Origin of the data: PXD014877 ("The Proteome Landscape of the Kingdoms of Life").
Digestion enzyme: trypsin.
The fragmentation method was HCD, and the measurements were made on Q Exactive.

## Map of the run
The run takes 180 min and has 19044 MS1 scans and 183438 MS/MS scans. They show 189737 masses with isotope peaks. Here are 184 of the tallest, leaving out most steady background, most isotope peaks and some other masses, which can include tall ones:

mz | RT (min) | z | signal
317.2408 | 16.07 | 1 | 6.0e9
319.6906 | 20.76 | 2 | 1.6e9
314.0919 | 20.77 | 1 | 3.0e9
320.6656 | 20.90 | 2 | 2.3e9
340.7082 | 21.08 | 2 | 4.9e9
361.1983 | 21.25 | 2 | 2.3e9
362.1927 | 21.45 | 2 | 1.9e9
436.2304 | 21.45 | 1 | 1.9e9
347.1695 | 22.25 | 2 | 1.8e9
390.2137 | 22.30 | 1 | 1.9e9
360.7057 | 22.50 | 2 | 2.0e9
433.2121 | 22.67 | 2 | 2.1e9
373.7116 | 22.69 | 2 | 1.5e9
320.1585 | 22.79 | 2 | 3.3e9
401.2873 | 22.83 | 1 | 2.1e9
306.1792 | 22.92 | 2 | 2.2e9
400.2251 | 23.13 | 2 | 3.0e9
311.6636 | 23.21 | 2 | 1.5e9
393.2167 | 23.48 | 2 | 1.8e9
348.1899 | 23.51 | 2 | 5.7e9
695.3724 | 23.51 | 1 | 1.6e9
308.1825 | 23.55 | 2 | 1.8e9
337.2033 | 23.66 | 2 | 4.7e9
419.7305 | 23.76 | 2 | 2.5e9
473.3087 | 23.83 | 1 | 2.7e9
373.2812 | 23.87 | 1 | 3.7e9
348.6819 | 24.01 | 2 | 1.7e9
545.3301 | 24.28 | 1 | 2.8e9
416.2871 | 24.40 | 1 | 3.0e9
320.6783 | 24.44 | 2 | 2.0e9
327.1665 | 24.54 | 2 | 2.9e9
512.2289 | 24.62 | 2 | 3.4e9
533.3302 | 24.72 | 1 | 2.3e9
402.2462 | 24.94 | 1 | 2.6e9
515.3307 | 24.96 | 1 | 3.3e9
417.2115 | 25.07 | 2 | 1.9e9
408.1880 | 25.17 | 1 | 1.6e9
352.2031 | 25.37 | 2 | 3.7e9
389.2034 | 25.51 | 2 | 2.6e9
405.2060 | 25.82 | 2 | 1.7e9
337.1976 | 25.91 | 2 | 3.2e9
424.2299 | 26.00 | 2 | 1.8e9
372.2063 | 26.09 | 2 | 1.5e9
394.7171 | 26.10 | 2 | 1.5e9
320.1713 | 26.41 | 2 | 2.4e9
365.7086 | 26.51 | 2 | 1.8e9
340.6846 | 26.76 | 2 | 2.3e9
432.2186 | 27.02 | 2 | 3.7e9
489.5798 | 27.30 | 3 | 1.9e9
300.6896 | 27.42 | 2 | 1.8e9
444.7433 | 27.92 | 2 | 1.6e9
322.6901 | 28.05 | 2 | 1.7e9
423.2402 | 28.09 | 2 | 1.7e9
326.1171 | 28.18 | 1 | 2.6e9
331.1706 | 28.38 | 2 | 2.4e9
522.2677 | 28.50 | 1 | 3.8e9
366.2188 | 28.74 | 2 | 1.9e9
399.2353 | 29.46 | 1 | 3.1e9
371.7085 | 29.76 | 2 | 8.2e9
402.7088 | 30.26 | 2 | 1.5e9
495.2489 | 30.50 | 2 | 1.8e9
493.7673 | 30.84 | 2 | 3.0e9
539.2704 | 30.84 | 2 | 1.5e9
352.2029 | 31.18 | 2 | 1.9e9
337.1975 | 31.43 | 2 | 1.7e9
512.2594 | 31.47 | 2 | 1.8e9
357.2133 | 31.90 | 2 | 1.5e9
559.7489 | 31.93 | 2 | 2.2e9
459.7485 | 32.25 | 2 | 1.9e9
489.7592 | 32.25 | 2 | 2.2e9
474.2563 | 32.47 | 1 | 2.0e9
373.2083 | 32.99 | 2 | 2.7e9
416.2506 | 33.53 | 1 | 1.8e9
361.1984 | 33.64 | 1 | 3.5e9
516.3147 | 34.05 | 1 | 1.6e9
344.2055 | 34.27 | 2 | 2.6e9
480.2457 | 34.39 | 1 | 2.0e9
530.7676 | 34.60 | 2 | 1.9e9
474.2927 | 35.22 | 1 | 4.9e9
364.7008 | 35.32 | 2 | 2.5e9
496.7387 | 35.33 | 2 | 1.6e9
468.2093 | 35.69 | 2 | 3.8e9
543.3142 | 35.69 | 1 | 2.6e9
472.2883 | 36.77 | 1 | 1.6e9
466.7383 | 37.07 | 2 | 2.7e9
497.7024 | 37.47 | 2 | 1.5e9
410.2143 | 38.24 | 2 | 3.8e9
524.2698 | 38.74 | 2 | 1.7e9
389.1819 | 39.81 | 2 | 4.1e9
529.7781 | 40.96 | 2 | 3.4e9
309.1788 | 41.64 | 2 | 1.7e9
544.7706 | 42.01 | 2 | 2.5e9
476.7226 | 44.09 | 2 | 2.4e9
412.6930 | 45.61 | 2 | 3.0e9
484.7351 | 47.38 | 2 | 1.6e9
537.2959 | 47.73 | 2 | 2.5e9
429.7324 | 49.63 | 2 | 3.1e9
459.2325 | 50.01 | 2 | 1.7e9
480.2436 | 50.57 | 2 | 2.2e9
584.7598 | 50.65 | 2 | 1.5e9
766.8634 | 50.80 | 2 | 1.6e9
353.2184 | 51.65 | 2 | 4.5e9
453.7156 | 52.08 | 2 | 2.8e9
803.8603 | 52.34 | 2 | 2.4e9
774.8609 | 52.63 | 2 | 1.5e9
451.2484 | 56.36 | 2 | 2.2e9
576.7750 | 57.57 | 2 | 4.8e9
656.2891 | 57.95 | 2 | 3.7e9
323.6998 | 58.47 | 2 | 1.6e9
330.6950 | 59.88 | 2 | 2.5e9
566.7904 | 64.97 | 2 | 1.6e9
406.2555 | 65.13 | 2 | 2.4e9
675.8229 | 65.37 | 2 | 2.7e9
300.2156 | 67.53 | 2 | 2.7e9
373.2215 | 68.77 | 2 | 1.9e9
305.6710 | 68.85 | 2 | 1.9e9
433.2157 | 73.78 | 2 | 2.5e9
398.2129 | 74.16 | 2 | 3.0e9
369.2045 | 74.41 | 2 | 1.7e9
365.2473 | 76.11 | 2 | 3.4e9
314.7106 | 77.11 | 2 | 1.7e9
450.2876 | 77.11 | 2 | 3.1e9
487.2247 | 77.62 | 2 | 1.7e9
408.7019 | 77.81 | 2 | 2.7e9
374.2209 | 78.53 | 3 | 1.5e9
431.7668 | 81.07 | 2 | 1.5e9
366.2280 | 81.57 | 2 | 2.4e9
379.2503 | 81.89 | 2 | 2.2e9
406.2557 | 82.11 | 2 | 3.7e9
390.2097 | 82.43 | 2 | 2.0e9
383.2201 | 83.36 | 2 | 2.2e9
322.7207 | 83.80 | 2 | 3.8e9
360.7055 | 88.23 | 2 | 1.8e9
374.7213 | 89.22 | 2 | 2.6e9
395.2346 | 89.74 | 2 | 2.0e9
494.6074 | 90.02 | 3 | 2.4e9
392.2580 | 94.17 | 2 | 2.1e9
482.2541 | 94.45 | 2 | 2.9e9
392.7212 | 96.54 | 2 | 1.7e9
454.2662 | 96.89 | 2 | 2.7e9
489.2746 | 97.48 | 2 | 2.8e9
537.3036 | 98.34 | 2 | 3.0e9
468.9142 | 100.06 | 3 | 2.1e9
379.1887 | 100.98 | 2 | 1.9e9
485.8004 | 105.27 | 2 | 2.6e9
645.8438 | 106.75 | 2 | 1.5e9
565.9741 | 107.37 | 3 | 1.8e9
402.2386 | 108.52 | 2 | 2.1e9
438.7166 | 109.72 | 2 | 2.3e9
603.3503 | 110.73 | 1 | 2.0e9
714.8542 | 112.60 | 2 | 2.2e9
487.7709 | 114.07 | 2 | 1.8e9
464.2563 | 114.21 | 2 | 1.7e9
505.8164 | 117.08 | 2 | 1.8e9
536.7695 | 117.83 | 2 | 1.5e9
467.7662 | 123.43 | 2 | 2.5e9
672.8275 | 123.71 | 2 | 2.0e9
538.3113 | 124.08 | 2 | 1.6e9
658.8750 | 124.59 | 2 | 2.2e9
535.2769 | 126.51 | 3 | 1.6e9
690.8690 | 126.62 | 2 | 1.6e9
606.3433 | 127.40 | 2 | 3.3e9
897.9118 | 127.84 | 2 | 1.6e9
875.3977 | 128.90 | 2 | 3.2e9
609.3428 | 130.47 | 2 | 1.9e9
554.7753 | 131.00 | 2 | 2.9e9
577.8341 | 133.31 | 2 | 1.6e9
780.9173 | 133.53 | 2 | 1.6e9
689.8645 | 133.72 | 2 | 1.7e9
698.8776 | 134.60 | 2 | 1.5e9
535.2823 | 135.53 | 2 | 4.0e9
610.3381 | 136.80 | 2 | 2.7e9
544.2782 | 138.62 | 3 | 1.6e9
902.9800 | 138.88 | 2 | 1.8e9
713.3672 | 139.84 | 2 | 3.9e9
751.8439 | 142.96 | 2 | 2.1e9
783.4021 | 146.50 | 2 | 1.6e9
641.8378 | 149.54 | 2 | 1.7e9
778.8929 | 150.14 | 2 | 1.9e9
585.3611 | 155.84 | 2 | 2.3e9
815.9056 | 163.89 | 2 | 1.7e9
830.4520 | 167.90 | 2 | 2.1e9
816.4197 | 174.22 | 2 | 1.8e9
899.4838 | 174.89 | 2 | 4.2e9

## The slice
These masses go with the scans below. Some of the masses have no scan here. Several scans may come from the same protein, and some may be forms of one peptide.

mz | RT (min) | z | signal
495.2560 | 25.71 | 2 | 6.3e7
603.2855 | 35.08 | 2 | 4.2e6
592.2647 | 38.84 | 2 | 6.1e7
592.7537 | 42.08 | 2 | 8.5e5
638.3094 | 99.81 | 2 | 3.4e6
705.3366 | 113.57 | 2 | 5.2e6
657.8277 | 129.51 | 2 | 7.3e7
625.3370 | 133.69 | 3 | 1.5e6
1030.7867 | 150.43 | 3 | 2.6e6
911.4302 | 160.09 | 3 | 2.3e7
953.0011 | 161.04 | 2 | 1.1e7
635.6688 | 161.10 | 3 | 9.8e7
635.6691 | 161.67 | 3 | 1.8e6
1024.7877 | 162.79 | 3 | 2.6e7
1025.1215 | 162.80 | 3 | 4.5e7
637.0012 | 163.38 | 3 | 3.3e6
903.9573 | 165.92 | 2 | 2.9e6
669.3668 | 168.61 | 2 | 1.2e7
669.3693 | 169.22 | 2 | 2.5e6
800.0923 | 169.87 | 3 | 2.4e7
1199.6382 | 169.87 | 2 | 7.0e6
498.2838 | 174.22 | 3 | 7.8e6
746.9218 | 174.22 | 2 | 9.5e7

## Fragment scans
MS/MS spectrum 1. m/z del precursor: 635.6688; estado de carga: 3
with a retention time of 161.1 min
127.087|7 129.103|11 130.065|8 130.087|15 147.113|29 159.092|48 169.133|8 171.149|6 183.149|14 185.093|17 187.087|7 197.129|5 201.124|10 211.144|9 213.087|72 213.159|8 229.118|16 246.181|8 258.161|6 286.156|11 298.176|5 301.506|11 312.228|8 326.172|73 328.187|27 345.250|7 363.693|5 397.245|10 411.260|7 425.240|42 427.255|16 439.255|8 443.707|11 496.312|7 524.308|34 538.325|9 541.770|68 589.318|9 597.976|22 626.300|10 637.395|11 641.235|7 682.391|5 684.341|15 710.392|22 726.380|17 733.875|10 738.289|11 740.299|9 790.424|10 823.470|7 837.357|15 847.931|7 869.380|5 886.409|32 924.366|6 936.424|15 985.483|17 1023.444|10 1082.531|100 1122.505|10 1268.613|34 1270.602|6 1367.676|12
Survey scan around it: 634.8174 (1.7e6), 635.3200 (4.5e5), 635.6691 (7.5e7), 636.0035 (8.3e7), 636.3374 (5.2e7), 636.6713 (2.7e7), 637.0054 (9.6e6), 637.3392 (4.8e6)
Possible peptides:
1) IPDIVVWPVC[+57.0215]HEDVVK (confidence 0.99)
Protein: Alkylglycerone-phosphate synthase (AGPS, F1P5J7)
Fragment annotation:
y1-H2O 129.10
y1-NH3 130.09
y1 147.11
imm. W 159.09
int(PV-CO) 169.13
a2 183.15
int(PD-CO) 185.09
int(PV) 197.13
int(DI-CO) 201.12
b2 211.14
int(PD) 213.09
int(IV) 213.16
int(DI) 229.12
y2 246.18
y5-H2O 2+ 286.16
a3 298.18
int(IVV) 312.23
b3 326.17
int(DIV) 328.19
y3 345.25
y6 2+ 363.69
a4 411.26
int(PDIV) 425.24
int(DIVV) 427.26
b4 439.26
y7 2+ 443.71
int(PDIVV) 524.31
b5 538.33
y9 2+ 541.77
y5 589.32
y15 3+ 597.98
y10-NH3 2+ 626.30
b6 637.40
y11 2+ 684.34
int(PDIVVW) 710.39
y6 726.38
y12 2+ 733.88
int(PVC[+57.0215]HED) 738.29
y13 2+ 790.42
b7 823.47
y14 2+ 847.93
y7-NH3 869.38
y7 886.41
y8 985.48
y9 1082.53
y10 1268.61
y11 1367.68

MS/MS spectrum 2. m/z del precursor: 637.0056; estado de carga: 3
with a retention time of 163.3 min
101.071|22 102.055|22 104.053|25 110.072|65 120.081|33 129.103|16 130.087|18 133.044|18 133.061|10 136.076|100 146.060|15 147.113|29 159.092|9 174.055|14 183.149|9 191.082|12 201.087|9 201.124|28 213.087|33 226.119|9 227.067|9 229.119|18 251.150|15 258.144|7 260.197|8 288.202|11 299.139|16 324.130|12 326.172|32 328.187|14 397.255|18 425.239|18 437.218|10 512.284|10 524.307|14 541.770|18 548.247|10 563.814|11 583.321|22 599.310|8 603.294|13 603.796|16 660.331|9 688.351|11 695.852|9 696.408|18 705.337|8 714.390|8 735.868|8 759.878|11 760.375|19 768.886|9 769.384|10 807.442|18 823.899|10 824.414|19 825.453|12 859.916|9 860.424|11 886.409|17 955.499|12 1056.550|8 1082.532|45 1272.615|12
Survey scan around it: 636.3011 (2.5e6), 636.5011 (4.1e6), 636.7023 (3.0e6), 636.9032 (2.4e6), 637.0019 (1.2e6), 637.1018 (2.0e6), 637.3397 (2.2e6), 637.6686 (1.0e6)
Possible peptides:
1) IPDIVVW[+3.9949]PVC[+57.0215]HEDVVK (confidence 0.40)
Protein: Alkylglycerone-phosphate synthase (AGPS, F1P5J7), if the peptide is right
Fragment annotation:
imm. E 102.06
imm. H 110.07
y1-H2O 129.10
y1-NH3 130.09
imm. C(cam) 133.04
y1 147.11
imm. W 159.09
a2 183.15
b3 326.17
int(DIV) 328.19
int(PDIV) 425.24
int(PDIVV) 524.31
y9 2+ 541.77
y15 3+ 599.31
y12 2+ 735.87
y7 886.41
y9 1082.53
y10 1272.62

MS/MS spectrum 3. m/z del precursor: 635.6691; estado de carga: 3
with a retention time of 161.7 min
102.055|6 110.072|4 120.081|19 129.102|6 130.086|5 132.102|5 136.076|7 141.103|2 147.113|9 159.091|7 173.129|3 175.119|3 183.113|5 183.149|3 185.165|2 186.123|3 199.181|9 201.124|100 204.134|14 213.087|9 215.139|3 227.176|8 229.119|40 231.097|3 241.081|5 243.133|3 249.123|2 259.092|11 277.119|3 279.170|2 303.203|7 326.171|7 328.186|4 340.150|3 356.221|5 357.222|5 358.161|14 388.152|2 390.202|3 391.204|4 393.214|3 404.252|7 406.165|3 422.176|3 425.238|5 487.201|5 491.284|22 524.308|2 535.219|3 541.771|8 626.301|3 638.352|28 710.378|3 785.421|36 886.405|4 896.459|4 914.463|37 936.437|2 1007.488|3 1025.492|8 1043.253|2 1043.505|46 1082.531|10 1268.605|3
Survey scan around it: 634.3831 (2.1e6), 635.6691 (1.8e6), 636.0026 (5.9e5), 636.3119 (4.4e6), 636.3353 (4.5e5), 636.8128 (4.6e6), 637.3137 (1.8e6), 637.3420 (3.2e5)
The same precursor as scan 1. The peaks in common include scan 1's b3, y1, y7, y9, y9 2+ and y10.
Possible peptides:
1) IPDIVVWPVC[+57.0215]HEDVVK (confidence 0.90)
Protein: Alkylglycerone-phosphate synthase (AGPS, F1P5J7)
Fragment annotation:
imm. E 102.06
imm. H 110.07
y1-H2O 129.10
y1-NH3 130.09
y1 147.11
imm. W 159.09
y3 2+ 173.13
a2 183.15
b3 326.17
y9 2+ 541.77
y10-NH3 2+ 626.30
y7 886.41
y15 2+ 896.46
y9 1082.53
y10 1268.61
Looks chimeric with: DLEEFFSTVGK, 2+, precursor 636.31. Ions: y2 204.13, b2 229.12, y3 303.20, b3 358.16, y4 404.25, b4 487.20, y5 491.28, y6 638.35, y7 785.42, y8 914.46, y9 1043.51

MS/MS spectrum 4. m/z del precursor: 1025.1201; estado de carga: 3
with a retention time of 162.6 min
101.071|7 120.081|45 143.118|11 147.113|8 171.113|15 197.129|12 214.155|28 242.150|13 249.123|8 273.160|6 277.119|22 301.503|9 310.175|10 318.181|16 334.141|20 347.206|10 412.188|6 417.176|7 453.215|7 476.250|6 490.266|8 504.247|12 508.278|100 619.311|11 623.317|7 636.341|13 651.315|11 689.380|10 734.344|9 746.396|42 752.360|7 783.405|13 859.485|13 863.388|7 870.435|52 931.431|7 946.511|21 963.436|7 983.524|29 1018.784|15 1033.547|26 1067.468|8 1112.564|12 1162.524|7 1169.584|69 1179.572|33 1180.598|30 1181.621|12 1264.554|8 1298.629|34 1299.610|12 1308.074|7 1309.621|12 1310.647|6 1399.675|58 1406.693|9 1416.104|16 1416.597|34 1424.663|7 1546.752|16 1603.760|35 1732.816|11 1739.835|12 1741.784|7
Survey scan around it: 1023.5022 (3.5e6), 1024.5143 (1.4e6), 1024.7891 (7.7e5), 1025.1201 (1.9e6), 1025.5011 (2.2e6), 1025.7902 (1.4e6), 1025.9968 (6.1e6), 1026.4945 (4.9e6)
Possible peptides:
1) QLSESGFC[+57.0215]TGHEPDSMEFSSLGGWVATR via the M+1 peak (confidence 0.90)
Protein: Alkylglycerone-phosphate synthase (AGPS, F1P5J7)
Fragment annotation:
a1 101.07
imm. F 120.08
a2 214.16
b2 242.15
y3 347.21
y10-H2O 2+ 508.28
y6 689.38
y7 746.40
y8 859.49
y9 946.51
precursor-H2O 3+ 1018.78
y10 1033.55
y21 2+ 1162.52
y11 1180.60
y23 2+ 1264.55
y24 2+ 1308.07
y26 2+ 1416.10
y26 2+ iso1 1416.60
y16 1739.84

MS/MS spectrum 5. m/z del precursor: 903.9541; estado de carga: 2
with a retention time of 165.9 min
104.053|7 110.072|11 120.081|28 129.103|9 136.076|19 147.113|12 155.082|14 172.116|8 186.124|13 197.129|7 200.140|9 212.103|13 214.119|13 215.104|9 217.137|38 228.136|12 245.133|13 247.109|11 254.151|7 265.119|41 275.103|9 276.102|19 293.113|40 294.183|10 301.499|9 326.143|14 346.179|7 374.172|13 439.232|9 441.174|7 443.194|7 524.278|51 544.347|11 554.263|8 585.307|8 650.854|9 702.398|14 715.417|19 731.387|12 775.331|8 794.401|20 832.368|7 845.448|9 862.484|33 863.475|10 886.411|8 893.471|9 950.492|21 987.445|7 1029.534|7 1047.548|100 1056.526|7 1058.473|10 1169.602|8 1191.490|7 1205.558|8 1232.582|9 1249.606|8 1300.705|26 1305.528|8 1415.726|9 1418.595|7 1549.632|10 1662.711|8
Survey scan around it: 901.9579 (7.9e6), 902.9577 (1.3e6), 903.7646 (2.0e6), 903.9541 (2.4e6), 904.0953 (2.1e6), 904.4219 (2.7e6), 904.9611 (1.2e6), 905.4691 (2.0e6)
Possible peptides:
1) EYVDPNNIFGNK[+57.0215]NLL (confidence 0.35)
Protein: Alkylglycerone-phosphate synthase (AGPS, F1P5J7), if the peptide is right
Fragment annotation:
imm. F 120.08
imm. Y 136.08
a2 265.12
b2-H2O 275.10
b2 293.11
b3-H2O 374.17
int(PNNI) 439.23
int(DPNN) 441.17
y4 544.35
y11 2+ 650.85
y6 715.42
y7-NH3 845.45
y7 862.48
y11 1300.71
y12 1415.73

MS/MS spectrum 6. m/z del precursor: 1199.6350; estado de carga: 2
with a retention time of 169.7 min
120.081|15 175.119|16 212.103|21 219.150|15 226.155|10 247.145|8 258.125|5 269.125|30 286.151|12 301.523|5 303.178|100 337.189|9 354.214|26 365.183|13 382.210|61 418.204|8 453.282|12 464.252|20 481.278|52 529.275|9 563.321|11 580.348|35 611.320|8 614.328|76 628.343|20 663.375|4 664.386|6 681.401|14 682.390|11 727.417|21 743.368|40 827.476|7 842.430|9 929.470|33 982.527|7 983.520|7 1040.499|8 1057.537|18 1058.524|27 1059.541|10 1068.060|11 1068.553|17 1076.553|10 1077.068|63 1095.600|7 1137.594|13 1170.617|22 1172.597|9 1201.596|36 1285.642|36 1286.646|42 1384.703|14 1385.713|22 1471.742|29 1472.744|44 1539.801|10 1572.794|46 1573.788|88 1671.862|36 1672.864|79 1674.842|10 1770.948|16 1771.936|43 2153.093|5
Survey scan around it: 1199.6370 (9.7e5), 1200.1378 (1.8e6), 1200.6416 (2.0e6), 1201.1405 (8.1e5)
Possible peptides:
1) FVPNGLVVTSVDIQSVEPVDQR (confidence 0.99)
Protein: Major vault protein (MVP, Q5ZMI4)
Fragment annotation:
imm. F 120.08
y1 175.12
int(PN) 212.10
a2 219.15
b2 247.15
int(PNG) 269.13
y2-NH3 286.15
y2 303.18
int(PNGL) 382.21
y3 418.20
int(PNGLV) 481.28
int(PNGLVV) 580.35
b6-NH3 611.32
y5 614.33
b6 628.34
b7 727.42
y6 743.37
y7 842.43
y8 929.47
y9-NH3 1040.50
y9 1057.54
y20-NH3 2+ 1068.06
y20-NH3 2+ iso1 1068.55
y20 2+ 1076.55
y10 1170.62
y11 1285.64
y11 iso1 1286.65
y12 1384.70
y12 iso1 1385.71
y13 1471.74
y13 iso1 1472.74
b15-NH3 1539.80
y14 1572.79
y15 1671.86
y16 1770.95

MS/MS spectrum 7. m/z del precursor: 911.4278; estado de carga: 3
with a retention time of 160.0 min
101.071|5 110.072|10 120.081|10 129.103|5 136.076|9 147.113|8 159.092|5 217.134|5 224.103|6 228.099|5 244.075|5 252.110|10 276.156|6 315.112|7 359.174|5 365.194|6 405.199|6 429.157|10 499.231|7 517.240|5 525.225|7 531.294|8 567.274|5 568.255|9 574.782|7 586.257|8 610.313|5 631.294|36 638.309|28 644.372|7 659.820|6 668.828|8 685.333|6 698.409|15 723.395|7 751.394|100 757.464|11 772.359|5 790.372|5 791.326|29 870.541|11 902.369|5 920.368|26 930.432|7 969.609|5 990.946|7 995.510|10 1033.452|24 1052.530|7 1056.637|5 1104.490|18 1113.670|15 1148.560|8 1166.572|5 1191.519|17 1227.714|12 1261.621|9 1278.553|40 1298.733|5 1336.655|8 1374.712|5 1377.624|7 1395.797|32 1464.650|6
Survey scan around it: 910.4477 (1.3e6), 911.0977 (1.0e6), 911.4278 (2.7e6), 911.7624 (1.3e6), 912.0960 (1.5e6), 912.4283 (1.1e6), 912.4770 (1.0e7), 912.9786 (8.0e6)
Possible peptides:
1) HNLC[+57.0215]IIPFGGGTSVSSALEC[+57.0215]PEEEK via the M+1 peak (confidence 0.99)
Protein: Alkylglycerone-phosphate synthase (AGPS, F1P5J7)
Fragment annotation:
imm. H 110.07
imm. F 120.08
y1-H2O 129.10
y1 147.11
b2 252.11
y2 276.16
int(PFGG) 359.17
b3 365.19
y3 405.20
int(PFGGGT) 517.24
b4 525.23
a5 610.31
y5 631.29
b5 638.31
b13-H2O 2+ 668.83
a6 723.40
b6 751.39
y6 791.33
y7 920.37
y19 2+ 990.95
b8 995.51
y8 1033.45
b9 1052.53
y9 1104.49
b11-H2O 1148.56
b11 1166.57
y10 1191.52
y11 1278.55
b13-H2O 1336.66
y12 1377.62
y13 1464.65

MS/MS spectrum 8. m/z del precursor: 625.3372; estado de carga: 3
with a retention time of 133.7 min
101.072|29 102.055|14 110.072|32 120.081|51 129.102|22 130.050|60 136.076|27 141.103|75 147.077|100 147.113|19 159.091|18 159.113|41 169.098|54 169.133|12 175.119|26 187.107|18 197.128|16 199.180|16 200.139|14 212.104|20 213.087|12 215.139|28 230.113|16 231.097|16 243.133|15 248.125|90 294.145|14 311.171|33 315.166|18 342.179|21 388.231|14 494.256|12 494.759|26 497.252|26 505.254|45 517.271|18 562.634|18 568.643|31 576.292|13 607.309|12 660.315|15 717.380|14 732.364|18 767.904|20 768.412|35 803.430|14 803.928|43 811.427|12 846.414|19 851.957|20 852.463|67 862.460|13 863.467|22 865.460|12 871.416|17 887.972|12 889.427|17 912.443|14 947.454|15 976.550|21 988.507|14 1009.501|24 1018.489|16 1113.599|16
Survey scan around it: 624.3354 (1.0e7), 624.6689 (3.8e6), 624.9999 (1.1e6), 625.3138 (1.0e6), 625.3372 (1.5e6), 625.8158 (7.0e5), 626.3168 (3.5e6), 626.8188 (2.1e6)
Possible peptides:
1) SVQLAIEIATNSQEAAAR via the M+2 peak (confidence 0.99)
Protein: Major vault protein (MVP, Q5ZMI4)
Fragment annotation:
imm. Q 101.07
imm. E 102.06
a2 159.11
b2-H2O 169.10
y1 175.12
b2 187.11
b3 315.17
y4 388.23
y5 517.27
y16 3+ 562.63
y7 732.36
y8 846.41
y9 947.45
y10 1018.49

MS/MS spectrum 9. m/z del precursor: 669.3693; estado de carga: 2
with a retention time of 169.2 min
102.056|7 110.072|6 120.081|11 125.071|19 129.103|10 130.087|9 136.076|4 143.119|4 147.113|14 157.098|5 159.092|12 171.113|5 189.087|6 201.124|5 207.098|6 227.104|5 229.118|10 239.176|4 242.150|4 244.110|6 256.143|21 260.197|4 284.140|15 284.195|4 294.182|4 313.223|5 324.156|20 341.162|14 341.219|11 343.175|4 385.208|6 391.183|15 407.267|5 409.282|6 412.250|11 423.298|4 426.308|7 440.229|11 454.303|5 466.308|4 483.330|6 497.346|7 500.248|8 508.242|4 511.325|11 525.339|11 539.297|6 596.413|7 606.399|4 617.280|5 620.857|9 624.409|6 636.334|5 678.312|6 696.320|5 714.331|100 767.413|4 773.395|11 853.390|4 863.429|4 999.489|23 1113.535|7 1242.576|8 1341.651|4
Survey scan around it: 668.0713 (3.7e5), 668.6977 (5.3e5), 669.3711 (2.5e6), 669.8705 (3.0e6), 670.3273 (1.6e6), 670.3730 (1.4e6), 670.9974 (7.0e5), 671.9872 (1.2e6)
Possible peptides:
1) GLLGLAVPPEPSTS (confidence 0.99)
Protein: Major vault protein (MVP, Q5ZMI4)
Fragment annotation:
imm. E 102.06
a2 143.12
b2 171.11
y2-H2O 189.09
y2 207.10
int(GLA) 242.15
b3 284.20
int(VPP) 294.18
a4 313.22
int(PPE) 324.16
b4 341.22
y4 391.18
a5 426.31
b5 454.30
a6 497.35
int(PPEPS) 508.24
b6 525.34
a7 596.41
b7-H2O 606.40
y6 617.28
b7 624.41
y7-H2O 696.32
y7 714.33

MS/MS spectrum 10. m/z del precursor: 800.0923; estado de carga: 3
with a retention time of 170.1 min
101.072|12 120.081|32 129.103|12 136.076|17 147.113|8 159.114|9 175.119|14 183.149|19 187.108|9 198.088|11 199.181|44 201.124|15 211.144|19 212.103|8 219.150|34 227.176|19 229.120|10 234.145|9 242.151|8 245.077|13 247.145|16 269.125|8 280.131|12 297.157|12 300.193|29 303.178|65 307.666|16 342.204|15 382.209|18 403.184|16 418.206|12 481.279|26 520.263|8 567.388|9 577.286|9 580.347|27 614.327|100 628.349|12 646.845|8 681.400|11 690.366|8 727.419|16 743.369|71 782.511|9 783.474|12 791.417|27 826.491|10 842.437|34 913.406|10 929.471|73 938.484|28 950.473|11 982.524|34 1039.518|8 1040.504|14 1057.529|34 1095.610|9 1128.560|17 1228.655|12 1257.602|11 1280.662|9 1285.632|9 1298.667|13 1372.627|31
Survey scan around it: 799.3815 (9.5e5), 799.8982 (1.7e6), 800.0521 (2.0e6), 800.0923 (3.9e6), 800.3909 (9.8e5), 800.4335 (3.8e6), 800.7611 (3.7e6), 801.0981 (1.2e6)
Same neutral mass as scan 6, in a different charge state and at about the same time. Shared peaks include that scan's y2, y3, y5, y6, y7, y8, y9 and y11.
Possible peptides:
1) FVPNGLVVTSVDIQSVEPVDQR (confidence 0.99)
Protein: Major vault protein (MVP, Q5ZMI4)
Fragment annotation:
imm. Q 101.07
imm. F 120.08
int(SV-CO) 159.11
y1 175.12
int(SV) 187.11
int(VT) 201.12
int(PN) 212.10
a2 219.15
int(DI) 229.12
int(IQ) 242.15
b2 247.15
int(PNG) 269.13
int(VVT) 300.19
y2 303.18
y5 2+ 307.67
int(PNGL) 382.21
int(TSVD) 403.18
y3 418.21
int(PNGLV) 481.28
y9-H2O 2+ 520.26
int(PNGLVV) 580.35
y5 614.33
b6 628.35
b7 727.42
y6 743.37
b8 826.49
y7 842.44
y8 929.47
y9-H2O 1039.52
y9-NH3 1040.50
y9 1057.53
b12 1228.66
y11 1285.63

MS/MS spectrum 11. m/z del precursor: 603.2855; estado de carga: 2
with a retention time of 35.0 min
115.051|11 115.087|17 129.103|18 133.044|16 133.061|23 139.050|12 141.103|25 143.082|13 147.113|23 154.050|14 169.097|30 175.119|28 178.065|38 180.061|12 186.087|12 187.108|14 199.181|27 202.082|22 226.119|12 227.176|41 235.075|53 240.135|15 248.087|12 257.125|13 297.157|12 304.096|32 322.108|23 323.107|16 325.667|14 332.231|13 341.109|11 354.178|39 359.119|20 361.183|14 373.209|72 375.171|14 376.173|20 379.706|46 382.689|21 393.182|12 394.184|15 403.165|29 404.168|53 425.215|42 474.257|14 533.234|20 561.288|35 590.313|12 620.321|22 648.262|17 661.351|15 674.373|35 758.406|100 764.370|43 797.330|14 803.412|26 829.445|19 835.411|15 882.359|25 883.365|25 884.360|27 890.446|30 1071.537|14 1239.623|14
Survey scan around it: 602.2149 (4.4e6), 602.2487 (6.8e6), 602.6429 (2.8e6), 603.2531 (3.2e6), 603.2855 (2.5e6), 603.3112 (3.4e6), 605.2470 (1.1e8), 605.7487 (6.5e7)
Possible peptides:
1) GGSNSELSTPEK (confidence 0.99)
Protein: TSC complex subunit 1 (A0A8V1AFM6)
Fragment annotation:
b2 115.05
y1-H2O 129.10
y1 147.11
b3 202.08
y3 373.21
y4 474.26
y5 561.29
y6 674.37
y7 803.41
y8 890.45

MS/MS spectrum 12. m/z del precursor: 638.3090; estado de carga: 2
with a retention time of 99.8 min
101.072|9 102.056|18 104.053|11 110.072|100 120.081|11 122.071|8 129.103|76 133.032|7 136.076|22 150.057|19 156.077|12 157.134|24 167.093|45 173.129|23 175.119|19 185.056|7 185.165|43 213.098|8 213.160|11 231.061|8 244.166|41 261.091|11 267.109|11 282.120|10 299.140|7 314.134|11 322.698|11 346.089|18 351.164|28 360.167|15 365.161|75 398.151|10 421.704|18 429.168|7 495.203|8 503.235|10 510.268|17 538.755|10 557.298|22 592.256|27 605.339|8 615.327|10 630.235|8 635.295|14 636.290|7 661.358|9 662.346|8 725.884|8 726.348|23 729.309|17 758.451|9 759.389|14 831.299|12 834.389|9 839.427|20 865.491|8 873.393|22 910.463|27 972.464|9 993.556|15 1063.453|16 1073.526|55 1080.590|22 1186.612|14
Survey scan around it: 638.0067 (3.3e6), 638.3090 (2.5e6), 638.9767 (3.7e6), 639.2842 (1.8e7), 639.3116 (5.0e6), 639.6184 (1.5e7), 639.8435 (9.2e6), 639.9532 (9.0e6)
Possible peptides:
1) LVDNAQFQFGH (confidence 0.85)
Protein: Alkylglycerone-phosphate synthase (AGPS, F1P5J7)
Fragment annotation:
imm. Q 101.07
imm. H 110.07
imm. F 120.08
y1 156.08
a2 185.17
y2 213.10
b2 213.16
y3 360.17
y5 635.30
y7 834.39
y9 1063.45

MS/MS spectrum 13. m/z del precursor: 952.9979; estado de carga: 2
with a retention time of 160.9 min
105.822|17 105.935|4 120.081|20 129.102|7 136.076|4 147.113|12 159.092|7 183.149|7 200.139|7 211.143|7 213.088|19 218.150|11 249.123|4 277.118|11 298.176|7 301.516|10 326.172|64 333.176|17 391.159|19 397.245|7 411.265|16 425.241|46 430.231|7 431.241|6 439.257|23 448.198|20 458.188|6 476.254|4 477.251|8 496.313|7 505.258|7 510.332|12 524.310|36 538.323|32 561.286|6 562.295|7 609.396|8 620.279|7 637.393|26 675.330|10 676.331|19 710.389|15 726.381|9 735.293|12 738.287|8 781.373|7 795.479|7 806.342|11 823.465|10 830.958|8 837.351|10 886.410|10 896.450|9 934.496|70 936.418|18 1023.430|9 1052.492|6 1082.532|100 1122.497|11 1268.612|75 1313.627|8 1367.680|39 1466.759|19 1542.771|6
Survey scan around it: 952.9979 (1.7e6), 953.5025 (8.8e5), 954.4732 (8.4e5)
Same neutral mass as scan 1, at another charge and at about the same time. The peaks in common include scan 1's b6, b7, y1, y6, y7, y9, y10 and y11.
Possible peptides:
1) IPDIVVWPVC[+57.0215]HEDVVK (confidence 0.99)
Protein: Alkylglycerone-phosphate synthase (AGPS, F1P5J7)
Fragment annotation:
y1-H2O 129.10
y1 147.11
imm. W 159.09
a2 183.15
b2 211.14
int(PD) 213.09
a3 298.18
b3 326.17
int(PDIV) 425.24
b4 439.26
a5 510.33
int(PDIVV) 524.31
b5 538.32
a6 609.40
b6 637.39
y11-H2O 2+ 675.33
int(PDIVVW) 710.39
y6 726.38
int(PVC[+57.0215]HED) 738.29
a7 795.48
b7 823.47
y7 886.41
y15 2+ 896.45
y9 1082.53
y10 1268.61
y11 1367.68
y12 1466.76

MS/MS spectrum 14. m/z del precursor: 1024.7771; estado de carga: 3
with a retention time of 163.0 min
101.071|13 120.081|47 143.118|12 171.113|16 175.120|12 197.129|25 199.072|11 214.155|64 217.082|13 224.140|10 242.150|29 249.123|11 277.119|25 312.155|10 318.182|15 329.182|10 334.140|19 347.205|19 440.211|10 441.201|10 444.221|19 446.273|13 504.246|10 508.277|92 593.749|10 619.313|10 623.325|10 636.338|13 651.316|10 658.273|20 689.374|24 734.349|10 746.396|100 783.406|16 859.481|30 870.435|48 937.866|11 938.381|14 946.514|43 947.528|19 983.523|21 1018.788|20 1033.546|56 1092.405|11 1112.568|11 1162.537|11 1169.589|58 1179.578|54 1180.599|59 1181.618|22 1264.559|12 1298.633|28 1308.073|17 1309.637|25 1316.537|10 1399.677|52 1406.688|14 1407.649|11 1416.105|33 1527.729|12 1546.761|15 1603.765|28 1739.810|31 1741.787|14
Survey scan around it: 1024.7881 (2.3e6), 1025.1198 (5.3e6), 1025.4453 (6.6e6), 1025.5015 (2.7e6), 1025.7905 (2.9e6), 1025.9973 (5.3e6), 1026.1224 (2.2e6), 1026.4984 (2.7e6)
Possible peptides:
1) QLSESGFC[+57.0215]TGHEPDSMEFSSLGGWVATR (confidence 0.90)
Protein: Alkylglycerone-phosphate synthase (AGPS, F1P5J7)
Fragment annotation:
a1 101.07
imm. F 120.08
y1 175.12
int(SE-H2O) 199.07
a2 214.16
int(SE) 217.08
b2-H2O 224.14
b2 242.15
int(EF-CO) 249.12
int(EF) 277.12
b3-NH3 312.16
b3 329.18
y3 347.21
b4-H2O 440.21
b4-NH3 441.20
y4 446.27
b11-H2O 2+ 593.75
b12-H2O 2+ 658.27
y6 689.37
y7 746.40
y8 859.48
b17-H2O 2+ 937.87
y9 946.51
precursor-H2O 3+ 1018.79
y10 1033.55
y23 2+ 1264.56
y24 2+ 1308.07
y26 2+ 1416.11
y14 1527.73
y16 1739.81
Looks chimeric with: AVFEGFTEGEISFQPTYK, 2+, precursor 1025.50. Ions: b2 171.11, b3 318.18, b5 504.25, y4 508.28, y5 636.34, b6 651.32, y6 783.41, y7 870.44, y8 983.52, y9 1112.57, y10 1169.59, y11 1298.63, y12 1399.68, y14 1603.77

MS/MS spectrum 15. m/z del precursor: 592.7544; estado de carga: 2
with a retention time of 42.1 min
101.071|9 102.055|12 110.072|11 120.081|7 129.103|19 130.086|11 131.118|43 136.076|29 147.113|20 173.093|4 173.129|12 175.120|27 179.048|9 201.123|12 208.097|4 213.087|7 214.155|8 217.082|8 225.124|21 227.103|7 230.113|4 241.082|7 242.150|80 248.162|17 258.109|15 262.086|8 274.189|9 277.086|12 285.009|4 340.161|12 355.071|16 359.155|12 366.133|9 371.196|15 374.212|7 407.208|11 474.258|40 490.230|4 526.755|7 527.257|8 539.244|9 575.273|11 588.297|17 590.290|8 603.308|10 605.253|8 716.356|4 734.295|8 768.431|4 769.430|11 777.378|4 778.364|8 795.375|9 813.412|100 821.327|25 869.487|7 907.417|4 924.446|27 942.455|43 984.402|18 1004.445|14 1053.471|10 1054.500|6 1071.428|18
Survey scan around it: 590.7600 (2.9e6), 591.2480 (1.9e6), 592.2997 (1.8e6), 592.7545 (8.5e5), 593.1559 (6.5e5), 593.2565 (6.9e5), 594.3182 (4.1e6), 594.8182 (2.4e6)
Possible peptides:
1) ISYSQ[+0.9840]DAEDR (confidence 0.99)
Protein: Alkylglycerone-phosphate synthase (AGPS, F1P5J7)
Fragment annotation:
imm. E 102.06
imm. Y 136.08
a2 173.13
y1 175.12
b2 201.12
y4 490.23
y5 605.25
y6 734.30
y7 821.33
y8 984.40
y9 1071.43

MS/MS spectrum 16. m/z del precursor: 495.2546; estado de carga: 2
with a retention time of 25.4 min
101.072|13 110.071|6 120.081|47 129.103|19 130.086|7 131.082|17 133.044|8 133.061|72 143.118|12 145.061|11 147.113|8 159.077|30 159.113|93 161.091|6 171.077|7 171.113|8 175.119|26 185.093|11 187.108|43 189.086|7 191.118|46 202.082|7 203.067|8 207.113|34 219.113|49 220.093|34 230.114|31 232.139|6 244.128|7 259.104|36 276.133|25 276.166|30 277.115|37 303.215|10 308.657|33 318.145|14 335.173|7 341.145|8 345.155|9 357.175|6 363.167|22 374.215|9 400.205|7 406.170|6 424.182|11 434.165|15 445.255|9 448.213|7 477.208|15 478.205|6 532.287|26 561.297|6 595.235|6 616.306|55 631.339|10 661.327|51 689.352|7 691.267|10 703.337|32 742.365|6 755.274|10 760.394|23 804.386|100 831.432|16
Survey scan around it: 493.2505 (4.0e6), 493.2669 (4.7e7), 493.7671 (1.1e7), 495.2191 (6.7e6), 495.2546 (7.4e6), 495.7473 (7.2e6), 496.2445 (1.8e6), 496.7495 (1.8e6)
Possible peptides:
1) SAAVESAGAAR (confidence 0.99)
Protein: Major vault protein (MVP, Q5ZMI4)
Fragment annotation:
a2 131.08
b2 159.08
y1 175.12
b3 230.11
y4 374.22
y5 445.26
y6 532.29
y7 661.33
y8 760.39
y9 831.43

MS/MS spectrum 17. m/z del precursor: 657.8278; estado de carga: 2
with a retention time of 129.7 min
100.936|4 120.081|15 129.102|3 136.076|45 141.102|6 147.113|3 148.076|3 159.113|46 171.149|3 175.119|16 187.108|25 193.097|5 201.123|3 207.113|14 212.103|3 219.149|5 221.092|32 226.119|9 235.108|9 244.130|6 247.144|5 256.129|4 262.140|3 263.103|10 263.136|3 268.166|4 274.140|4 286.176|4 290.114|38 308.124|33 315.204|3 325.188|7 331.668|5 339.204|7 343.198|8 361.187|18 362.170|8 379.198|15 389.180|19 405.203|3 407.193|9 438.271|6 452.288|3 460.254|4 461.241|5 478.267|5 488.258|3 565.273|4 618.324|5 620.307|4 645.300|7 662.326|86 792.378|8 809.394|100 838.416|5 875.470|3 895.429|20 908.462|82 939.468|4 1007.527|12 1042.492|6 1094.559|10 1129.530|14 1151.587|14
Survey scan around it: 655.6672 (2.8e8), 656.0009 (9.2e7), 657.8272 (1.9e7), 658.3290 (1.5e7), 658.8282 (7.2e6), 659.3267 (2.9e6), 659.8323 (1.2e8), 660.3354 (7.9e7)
Possible peptides:
1) YGSVVFPNFER (confidence 0.99)
Protein: Alkylglycerone-phosphate synthase (AGPS, F1P5J7)
Fragment annotation:
imm. F 120.08
imm. Y 136.08
int(SV-CO) 159.11
y1 175.12
int(SV) 187.11
a2 193.10
int(PN) 212.10
int(VF-CO) 219.15
b2 221.09
int(GSV-H2O) 226.12
int(GSV) 244.13
int(VF) 247.14
int(SVV-H2O) 268.17
int(SVV) 286.18
b3-H2O 290.11
b3 308.12
y5 2+ 331.67
int(GSVV) 343.20
a4 379.20
b4-H2O 389.18
y6 2+ 405.20
b4 407.19
y4 565.27
y5-NH3 645.30
y5 662.33
y6 809.39
y7 908.46
y8 1007.53
y9 1094.56
y10 1151.59

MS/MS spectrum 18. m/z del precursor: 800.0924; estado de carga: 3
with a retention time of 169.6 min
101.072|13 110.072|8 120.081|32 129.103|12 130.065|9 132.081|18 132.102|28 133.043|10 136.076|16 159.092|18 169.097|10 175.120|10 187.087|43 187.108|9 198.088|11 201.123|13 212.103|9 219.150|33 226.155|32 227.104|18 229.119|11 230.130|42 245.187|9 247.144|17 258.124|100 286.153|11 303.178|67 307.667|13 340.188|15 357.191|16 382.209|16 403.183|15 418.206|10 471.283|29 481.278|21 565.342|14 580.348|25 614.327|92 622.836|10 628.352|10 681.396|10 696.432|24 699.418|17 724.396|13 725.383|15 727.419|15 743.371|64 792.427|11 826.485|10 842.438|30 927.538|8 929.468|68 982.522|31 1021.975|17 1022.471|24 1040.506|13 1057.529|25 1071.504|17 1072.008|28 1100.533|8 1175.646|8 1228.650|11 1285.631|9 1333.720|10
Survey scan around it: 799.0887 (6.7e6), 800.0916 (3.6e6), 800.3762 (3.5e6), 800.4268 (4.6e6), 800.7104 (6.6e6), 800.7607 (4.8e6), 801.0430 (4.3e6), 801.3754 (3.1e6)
The same neutral mass as scan 6, at another charge and at about the same time. The peaks in common include scan 6's y2, y3, y5, y6, y7, y8, y9 and y11.
Possible peptides:
1) FVPNGLVVTSVDIQSVEPVDQR (confidence 0.99)
Protein: Major vault protein (MVP, Q5ZMI4)
Fragment annotation:
imm. Q 101.07
imm. F 120.08
y1 175.12
a2 219.15
b2 247.14
y2-NH3 286.15
y2 303.18
y5 2+ 307.67
int(PNGL) 382.21
int(TSVD) 403.18
y3 418.21
int(PNGLV) 481.28
int(PNGLVV) 580.35
y5 614.33
b6 628.35
a7 699.42
b7 727.42
y6 743.37
b8 826.49
y7 842.44
b9 927.54
y8 929.47
y9-NH3 1040.51
y9 1057.53
b12 1228.65
y11 1285.63

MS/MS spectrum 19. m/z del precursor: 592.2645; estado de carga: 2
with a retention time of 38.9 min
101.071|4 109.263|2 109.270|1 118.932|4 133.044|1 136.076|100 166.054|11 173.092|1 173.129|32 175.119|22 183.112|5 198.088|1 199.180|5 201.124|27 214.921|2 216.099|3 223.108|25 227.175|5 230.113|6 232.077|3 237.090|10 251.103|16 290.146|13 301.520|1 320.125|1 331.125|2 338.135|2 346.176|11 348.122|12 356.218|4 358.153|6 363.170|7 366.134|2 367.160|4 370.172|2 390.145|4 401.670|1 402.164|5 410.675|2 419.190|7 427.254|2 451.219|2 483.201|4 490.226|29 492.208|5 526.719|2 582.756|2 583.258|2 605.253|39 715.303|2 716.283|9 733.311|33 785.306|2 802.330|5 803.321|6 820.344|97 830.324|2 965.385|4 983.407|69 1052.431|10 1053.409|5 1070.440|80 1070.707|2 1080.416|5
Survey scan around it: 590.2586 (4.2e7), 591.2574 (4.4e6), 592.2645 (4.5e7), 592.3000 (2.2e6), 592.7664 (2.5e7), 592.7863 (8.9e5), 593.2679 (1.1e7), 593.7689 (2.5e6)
Compared with scan 15, the neutral mass is about 0.98 Da lighter. Recurring here: scan 15's b2, y1, y4 and y5. Shifted by that mass: scan 15's y6 to 733.31, y7 to 820.34, y8 to 983.41, y9 to 1070.44.
Possible peptides:
1) ISYSQDAEDR (confidence 0.99)
Protein: Alkylglycerone-phosphate synthase (AGPS, F1P5J7)
Fragment annotation:
imm. Q 101.07
imm. Y 136.08
a2 173.13
y1 175.12
b2-H2O 183.11
int(SQ-H2O) 198.09
b2 201.12
int(SQ) 216.10
int(SY-CO) 223.11
int(SY) 251.10
y2 290.15
int(SYS-H2O) 320.13
int(SQD) 331.13
int(SYS) 338.14
b3-H2O 346.18
y6-H2O 2+ 358.15
y6 2+ 367.16
y7-H2O 2+ 401.67
y3-NH3 402.16
y7 2+ 410.68
y3 419.19
b4 451.22
y8-H2O 2+ 483.20
y4 490.23
y8 2+ 492.21
y9-H2O 2+ 526.72
precursor-H2O 2+ 583.26
y5 605.25
y6-H2O 715.30
y6-NH3 716.28
y6 733.31
y7-H2O 802.33
y7-NH3 803.32
y7 820.34
y8 983.41
y9-H2O 1052.43
y9-NH3 1053.41
y9 1070.44

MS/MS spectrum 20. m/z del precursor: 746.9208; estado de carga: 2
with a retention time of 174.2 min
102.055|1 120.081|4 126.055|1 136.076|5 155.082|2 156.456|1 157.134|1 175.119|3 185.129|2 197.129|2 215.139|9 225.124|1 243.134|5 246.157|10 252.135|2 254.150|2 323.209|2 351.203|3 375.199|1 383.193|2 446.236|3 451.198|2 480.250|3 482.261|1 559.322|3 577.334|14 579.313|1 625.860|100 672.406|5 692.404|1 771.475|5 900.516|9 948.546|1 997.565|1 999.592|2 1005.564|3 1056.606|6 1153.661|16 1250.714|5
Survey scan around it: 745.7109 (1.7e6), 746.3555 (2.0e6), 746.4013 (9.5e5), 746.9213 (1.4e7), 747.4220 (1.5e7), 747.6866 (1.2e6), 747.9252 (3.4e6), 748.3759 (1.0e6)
Possible peptides:
1) ELPPGVEVLLAEAR (confidence 0.99)
Protein: Major vault protein (MVP, Q5ZMI4)
Fragment annotation:
a1 102.06
int(PG) 155.08
int(LA-CO) 157.13
y1 175.12
int(LA) 185.13
a2 215.14
b2-H2O 225.12
b2 243.13
y2 246.16
int(PPG) 252.14
int(PGV) 254.15
int(PPGV) 351.20
y3 375.20
int(PGVE) 383.19
y4 446.24
int(PPGVE) 480.25
int(PGVEV) 482.26
y5 559.32
y11 2+ 577.33
int(PPGVEV) 579.31
y12 2+ 625.86
y6 672.41
y7 771.48
y8 900.52
y9 999.59
y10 1056.61
y11 1153.66
y12 1250.71

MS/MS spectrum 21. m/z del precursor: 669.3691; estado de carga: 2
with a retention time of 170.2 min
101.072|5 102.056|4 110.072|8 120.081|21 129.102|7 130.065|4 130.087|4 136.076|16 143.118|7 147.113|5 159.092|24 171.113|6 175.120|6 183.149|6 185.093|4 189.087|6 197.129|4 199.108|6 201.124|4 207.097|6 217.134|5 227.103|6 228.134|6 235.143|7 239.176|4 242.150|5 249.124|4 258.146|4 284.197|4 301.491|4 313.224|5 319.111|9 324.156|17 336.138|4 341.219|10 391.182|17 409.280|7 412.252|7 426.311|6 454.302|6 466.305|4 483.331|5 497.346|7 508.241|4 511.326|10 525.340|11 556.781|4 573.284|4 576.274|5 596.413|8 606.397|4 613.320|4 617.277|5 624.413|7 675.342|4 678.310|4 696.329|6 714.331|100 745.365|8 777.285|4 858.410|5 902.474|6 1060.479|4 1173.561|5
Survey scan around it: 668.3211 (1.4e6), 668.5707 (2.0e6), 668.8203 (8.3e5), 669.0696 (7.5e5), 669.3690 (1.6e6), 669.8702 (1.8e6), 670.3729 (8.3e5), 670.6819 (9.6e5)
Same precursor as scan 9. Shared peaks include scan 9's b4, b5, b6, b7, y2, y4, y6 and y7.
Possible peptides:
1) GLLGLAVPPEPSTS (confidence 0.99)
Protein: Major vault protein (MVP, Q5ZMI4)
Fragment annotation:
imm. E 102.06
a2 143.12
b2 171.11
y2-H2O 189.09
y2 207.10
int(GLA) 242.15
b3 284.20
a4 313.22
int(PPE) 324.16
b4 341.22
y4 391.18
a5 426.31
b5 454.30
a6 497.35
int(PPEPS) 508.24
b6 525.34
a7 596.41
b7-H2O 606.40
y6 617.28
b7 624.41
y7 714.33

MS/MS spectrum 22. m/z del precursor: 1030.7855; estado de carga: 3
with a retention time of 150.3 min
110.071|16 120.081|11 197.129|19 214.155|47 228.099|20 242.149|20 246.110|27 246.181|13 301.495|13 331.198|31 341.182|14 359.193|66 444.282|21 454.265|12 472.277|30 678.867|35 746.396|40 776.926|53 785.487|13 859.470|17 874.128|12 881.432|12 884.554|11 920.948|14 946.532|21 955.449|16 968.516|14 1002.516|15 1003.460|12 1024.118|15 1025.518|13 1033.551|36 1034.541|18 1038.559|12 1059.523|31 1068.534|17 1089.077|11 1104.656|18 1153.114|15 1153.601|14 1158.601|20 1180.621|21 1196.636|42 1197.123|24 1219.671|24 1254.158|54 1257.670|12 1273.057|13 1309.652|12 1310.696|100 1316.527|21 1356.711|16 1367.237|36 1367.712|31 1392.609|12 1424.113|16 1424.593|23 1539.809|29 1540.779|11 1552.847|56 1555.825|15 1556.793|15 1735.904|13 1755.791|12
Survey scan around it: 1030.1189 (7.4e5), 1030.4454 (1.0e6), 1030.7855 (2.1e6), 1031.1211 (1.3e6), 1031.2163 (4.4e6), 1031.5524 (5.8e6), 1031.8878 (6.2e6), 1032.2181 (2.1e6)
Possible peptides:
1) QLSESGFC[+57.0215]TGHEPDSM[+15.9949]EFSSLGGWVATR via the M+2 peak (confidence 0.90)
Protein: Alkylglycerone-phosphate synthase (AGPS, F1P5J7)
Fragment annotation:
imm. H 110.07
imm. F 120.08
a2 214.16
b2 242.15
y7 746.40
y8 859.47
precursor-H2O 3+ 1024.12
y10 1033.55
y11 1180.62
y12 1309.65
b12-NH3 1316.53
y26 2+ 1424.11
y16 1755.79

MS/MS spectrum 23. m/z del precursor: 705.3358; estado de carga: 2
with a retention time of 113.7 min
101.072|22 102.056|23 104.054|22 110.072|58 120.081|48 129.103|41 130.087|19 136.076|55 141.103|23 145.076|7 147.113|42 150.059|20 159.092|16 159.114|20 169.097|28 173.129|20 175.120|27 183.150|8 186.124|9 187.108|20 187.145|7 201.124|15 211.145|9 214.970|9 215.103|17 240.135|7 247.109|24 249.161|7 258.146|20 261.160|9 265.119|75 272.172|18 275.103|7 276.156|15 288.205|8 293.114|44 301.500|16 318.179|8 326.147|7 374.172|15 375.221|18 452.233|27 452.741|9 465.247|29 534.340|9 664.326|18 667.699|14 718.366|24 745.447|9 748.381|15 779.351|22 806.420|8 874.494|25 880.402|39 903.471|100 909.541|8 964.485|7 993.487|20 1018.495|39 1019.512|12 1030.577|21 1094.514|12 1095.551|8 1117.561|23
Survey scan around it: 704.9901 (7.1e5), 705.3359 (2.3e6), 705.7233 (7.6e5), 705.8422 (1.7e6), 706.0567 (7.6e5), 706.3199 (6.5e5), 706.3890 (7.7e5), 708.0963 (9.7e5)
Possible peptides:
1) EYVDPNNIFGNK (confidence 0.99)
Protein: Alkylglycerone-phosphate synthase (AGPS, F1P5J7)
Fragment annotation:
a1 102.06
imm. F 120.08
y1-H2O 129.10
y1-NH3 130.09
imm. Y 136.08
y1 147.11
int(VD-CO) 187.11
int(VD) 215.10
y2 261.16
a2 265.12
b2-H2O 275.10
b2 293.11
y3 318.18
int(PNN) 326.15
b3-H2O 374.17
y8 2+ 452.23
y4 465.25
y7 806.42
y8 903.47
y9 1018.50
y10 1117.56

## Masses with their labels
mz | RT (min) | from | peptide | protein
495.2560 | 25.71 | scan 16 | SAAVESAGAAR | MVP
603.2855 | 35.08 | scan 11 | GGSNSELSTPEK | TSC complex subunit 1 (A0A8V1AFM6)
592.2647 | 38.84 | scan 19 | ISYSQDAEDR | AGPS
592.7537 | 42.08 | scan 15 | ISYSQ[+0.9840]DAEDR | AGPS
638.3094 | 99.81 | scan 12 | LVDNAQFQFGH | AGPS
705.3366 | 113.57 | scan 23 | EYVDPNNIFGNK | AGPS
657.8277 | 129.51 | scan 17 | YGSVVFPNFER | AGPS
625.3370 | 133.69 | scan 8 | SVQLAIEIATNSQEAAAR via the M+2 peak | MVP
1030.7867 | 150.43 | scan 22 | QLSESGFC[+57.0215]TGHEPDSM[+15.9949]EFSSLGGWVATR via the M+2 peak | AGPS
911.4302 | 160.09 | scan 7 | HNLC[+57.0215]IIPFGGGTSVSSALEC[+57.0215]PEEEK via the M+1 peak | AGPS
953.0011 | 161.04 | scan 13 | IPDIVVWPVC[+57.0215]HEDVVK | AGPS
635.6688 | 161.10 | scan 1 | IPDIVVWPVC[+57.0215]HEDVVK | AGPS
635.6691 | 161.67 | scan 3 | IPDIVVWPVC[+57.0215]HEDVVK | AGPS
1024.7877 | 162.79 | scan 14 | QLSESGFC[+57.0215]TGHEPDSMEFSSLGGWVATR | AGPS
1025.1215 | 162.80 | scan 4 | QLSESGFC[+57.0215]TGHEPDSMEFSSLGGWVATR via the M+1 peak | AGPS
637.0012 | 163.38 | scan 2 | IPDIVVW[+3.9949]PVC[+57.0215]HEDVVK (only a guess) | AGPS, if the peptide is right
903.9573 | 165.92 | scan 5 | EYVDPNNIFGNK[+57.0215]NLL (only a guess) | AGPS, if the peptide is right
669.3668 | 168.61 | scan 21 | GLLGLAVPPEPSTS | MVP
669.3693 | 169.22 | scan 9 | GLLGLAVPPEPSTS | MVP
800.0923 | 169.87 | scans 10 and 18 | FVPNGLVVTSVDIQSVEPVDQR | MVP
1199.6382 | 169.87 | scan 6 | FVPNGLVVTSVDIQSVEPVDQR | MVP
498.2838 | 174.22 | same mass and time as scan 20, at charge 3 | ELPPGVEVLLAEAR | MVP
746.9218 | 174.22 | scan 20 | ELPPGVEVLLAEAR | MVP

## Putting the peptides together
- Scans 1, 3, 4, 7, 12, 13, 14, 15, 17, 19, 22 and 23: 7 peptides of Alkylglycerone-phosphate synthase (AGPS, F1P5J7). These scans cover residues 151-160, 183-198, 206-230, 268-295, 368-378, 398-408 and 622-633 of its 636 residues. Scans 2 and 5 may belong here too.
- Scans 6, 8, 9, 10, 16, 18, 20 and 21: 5 peptides of Major vault protein (MVP, Q5ZMI4). These scans cover residues 417-430, 617-638, 646-663, 702-712 and 836-849 of its 849 residues.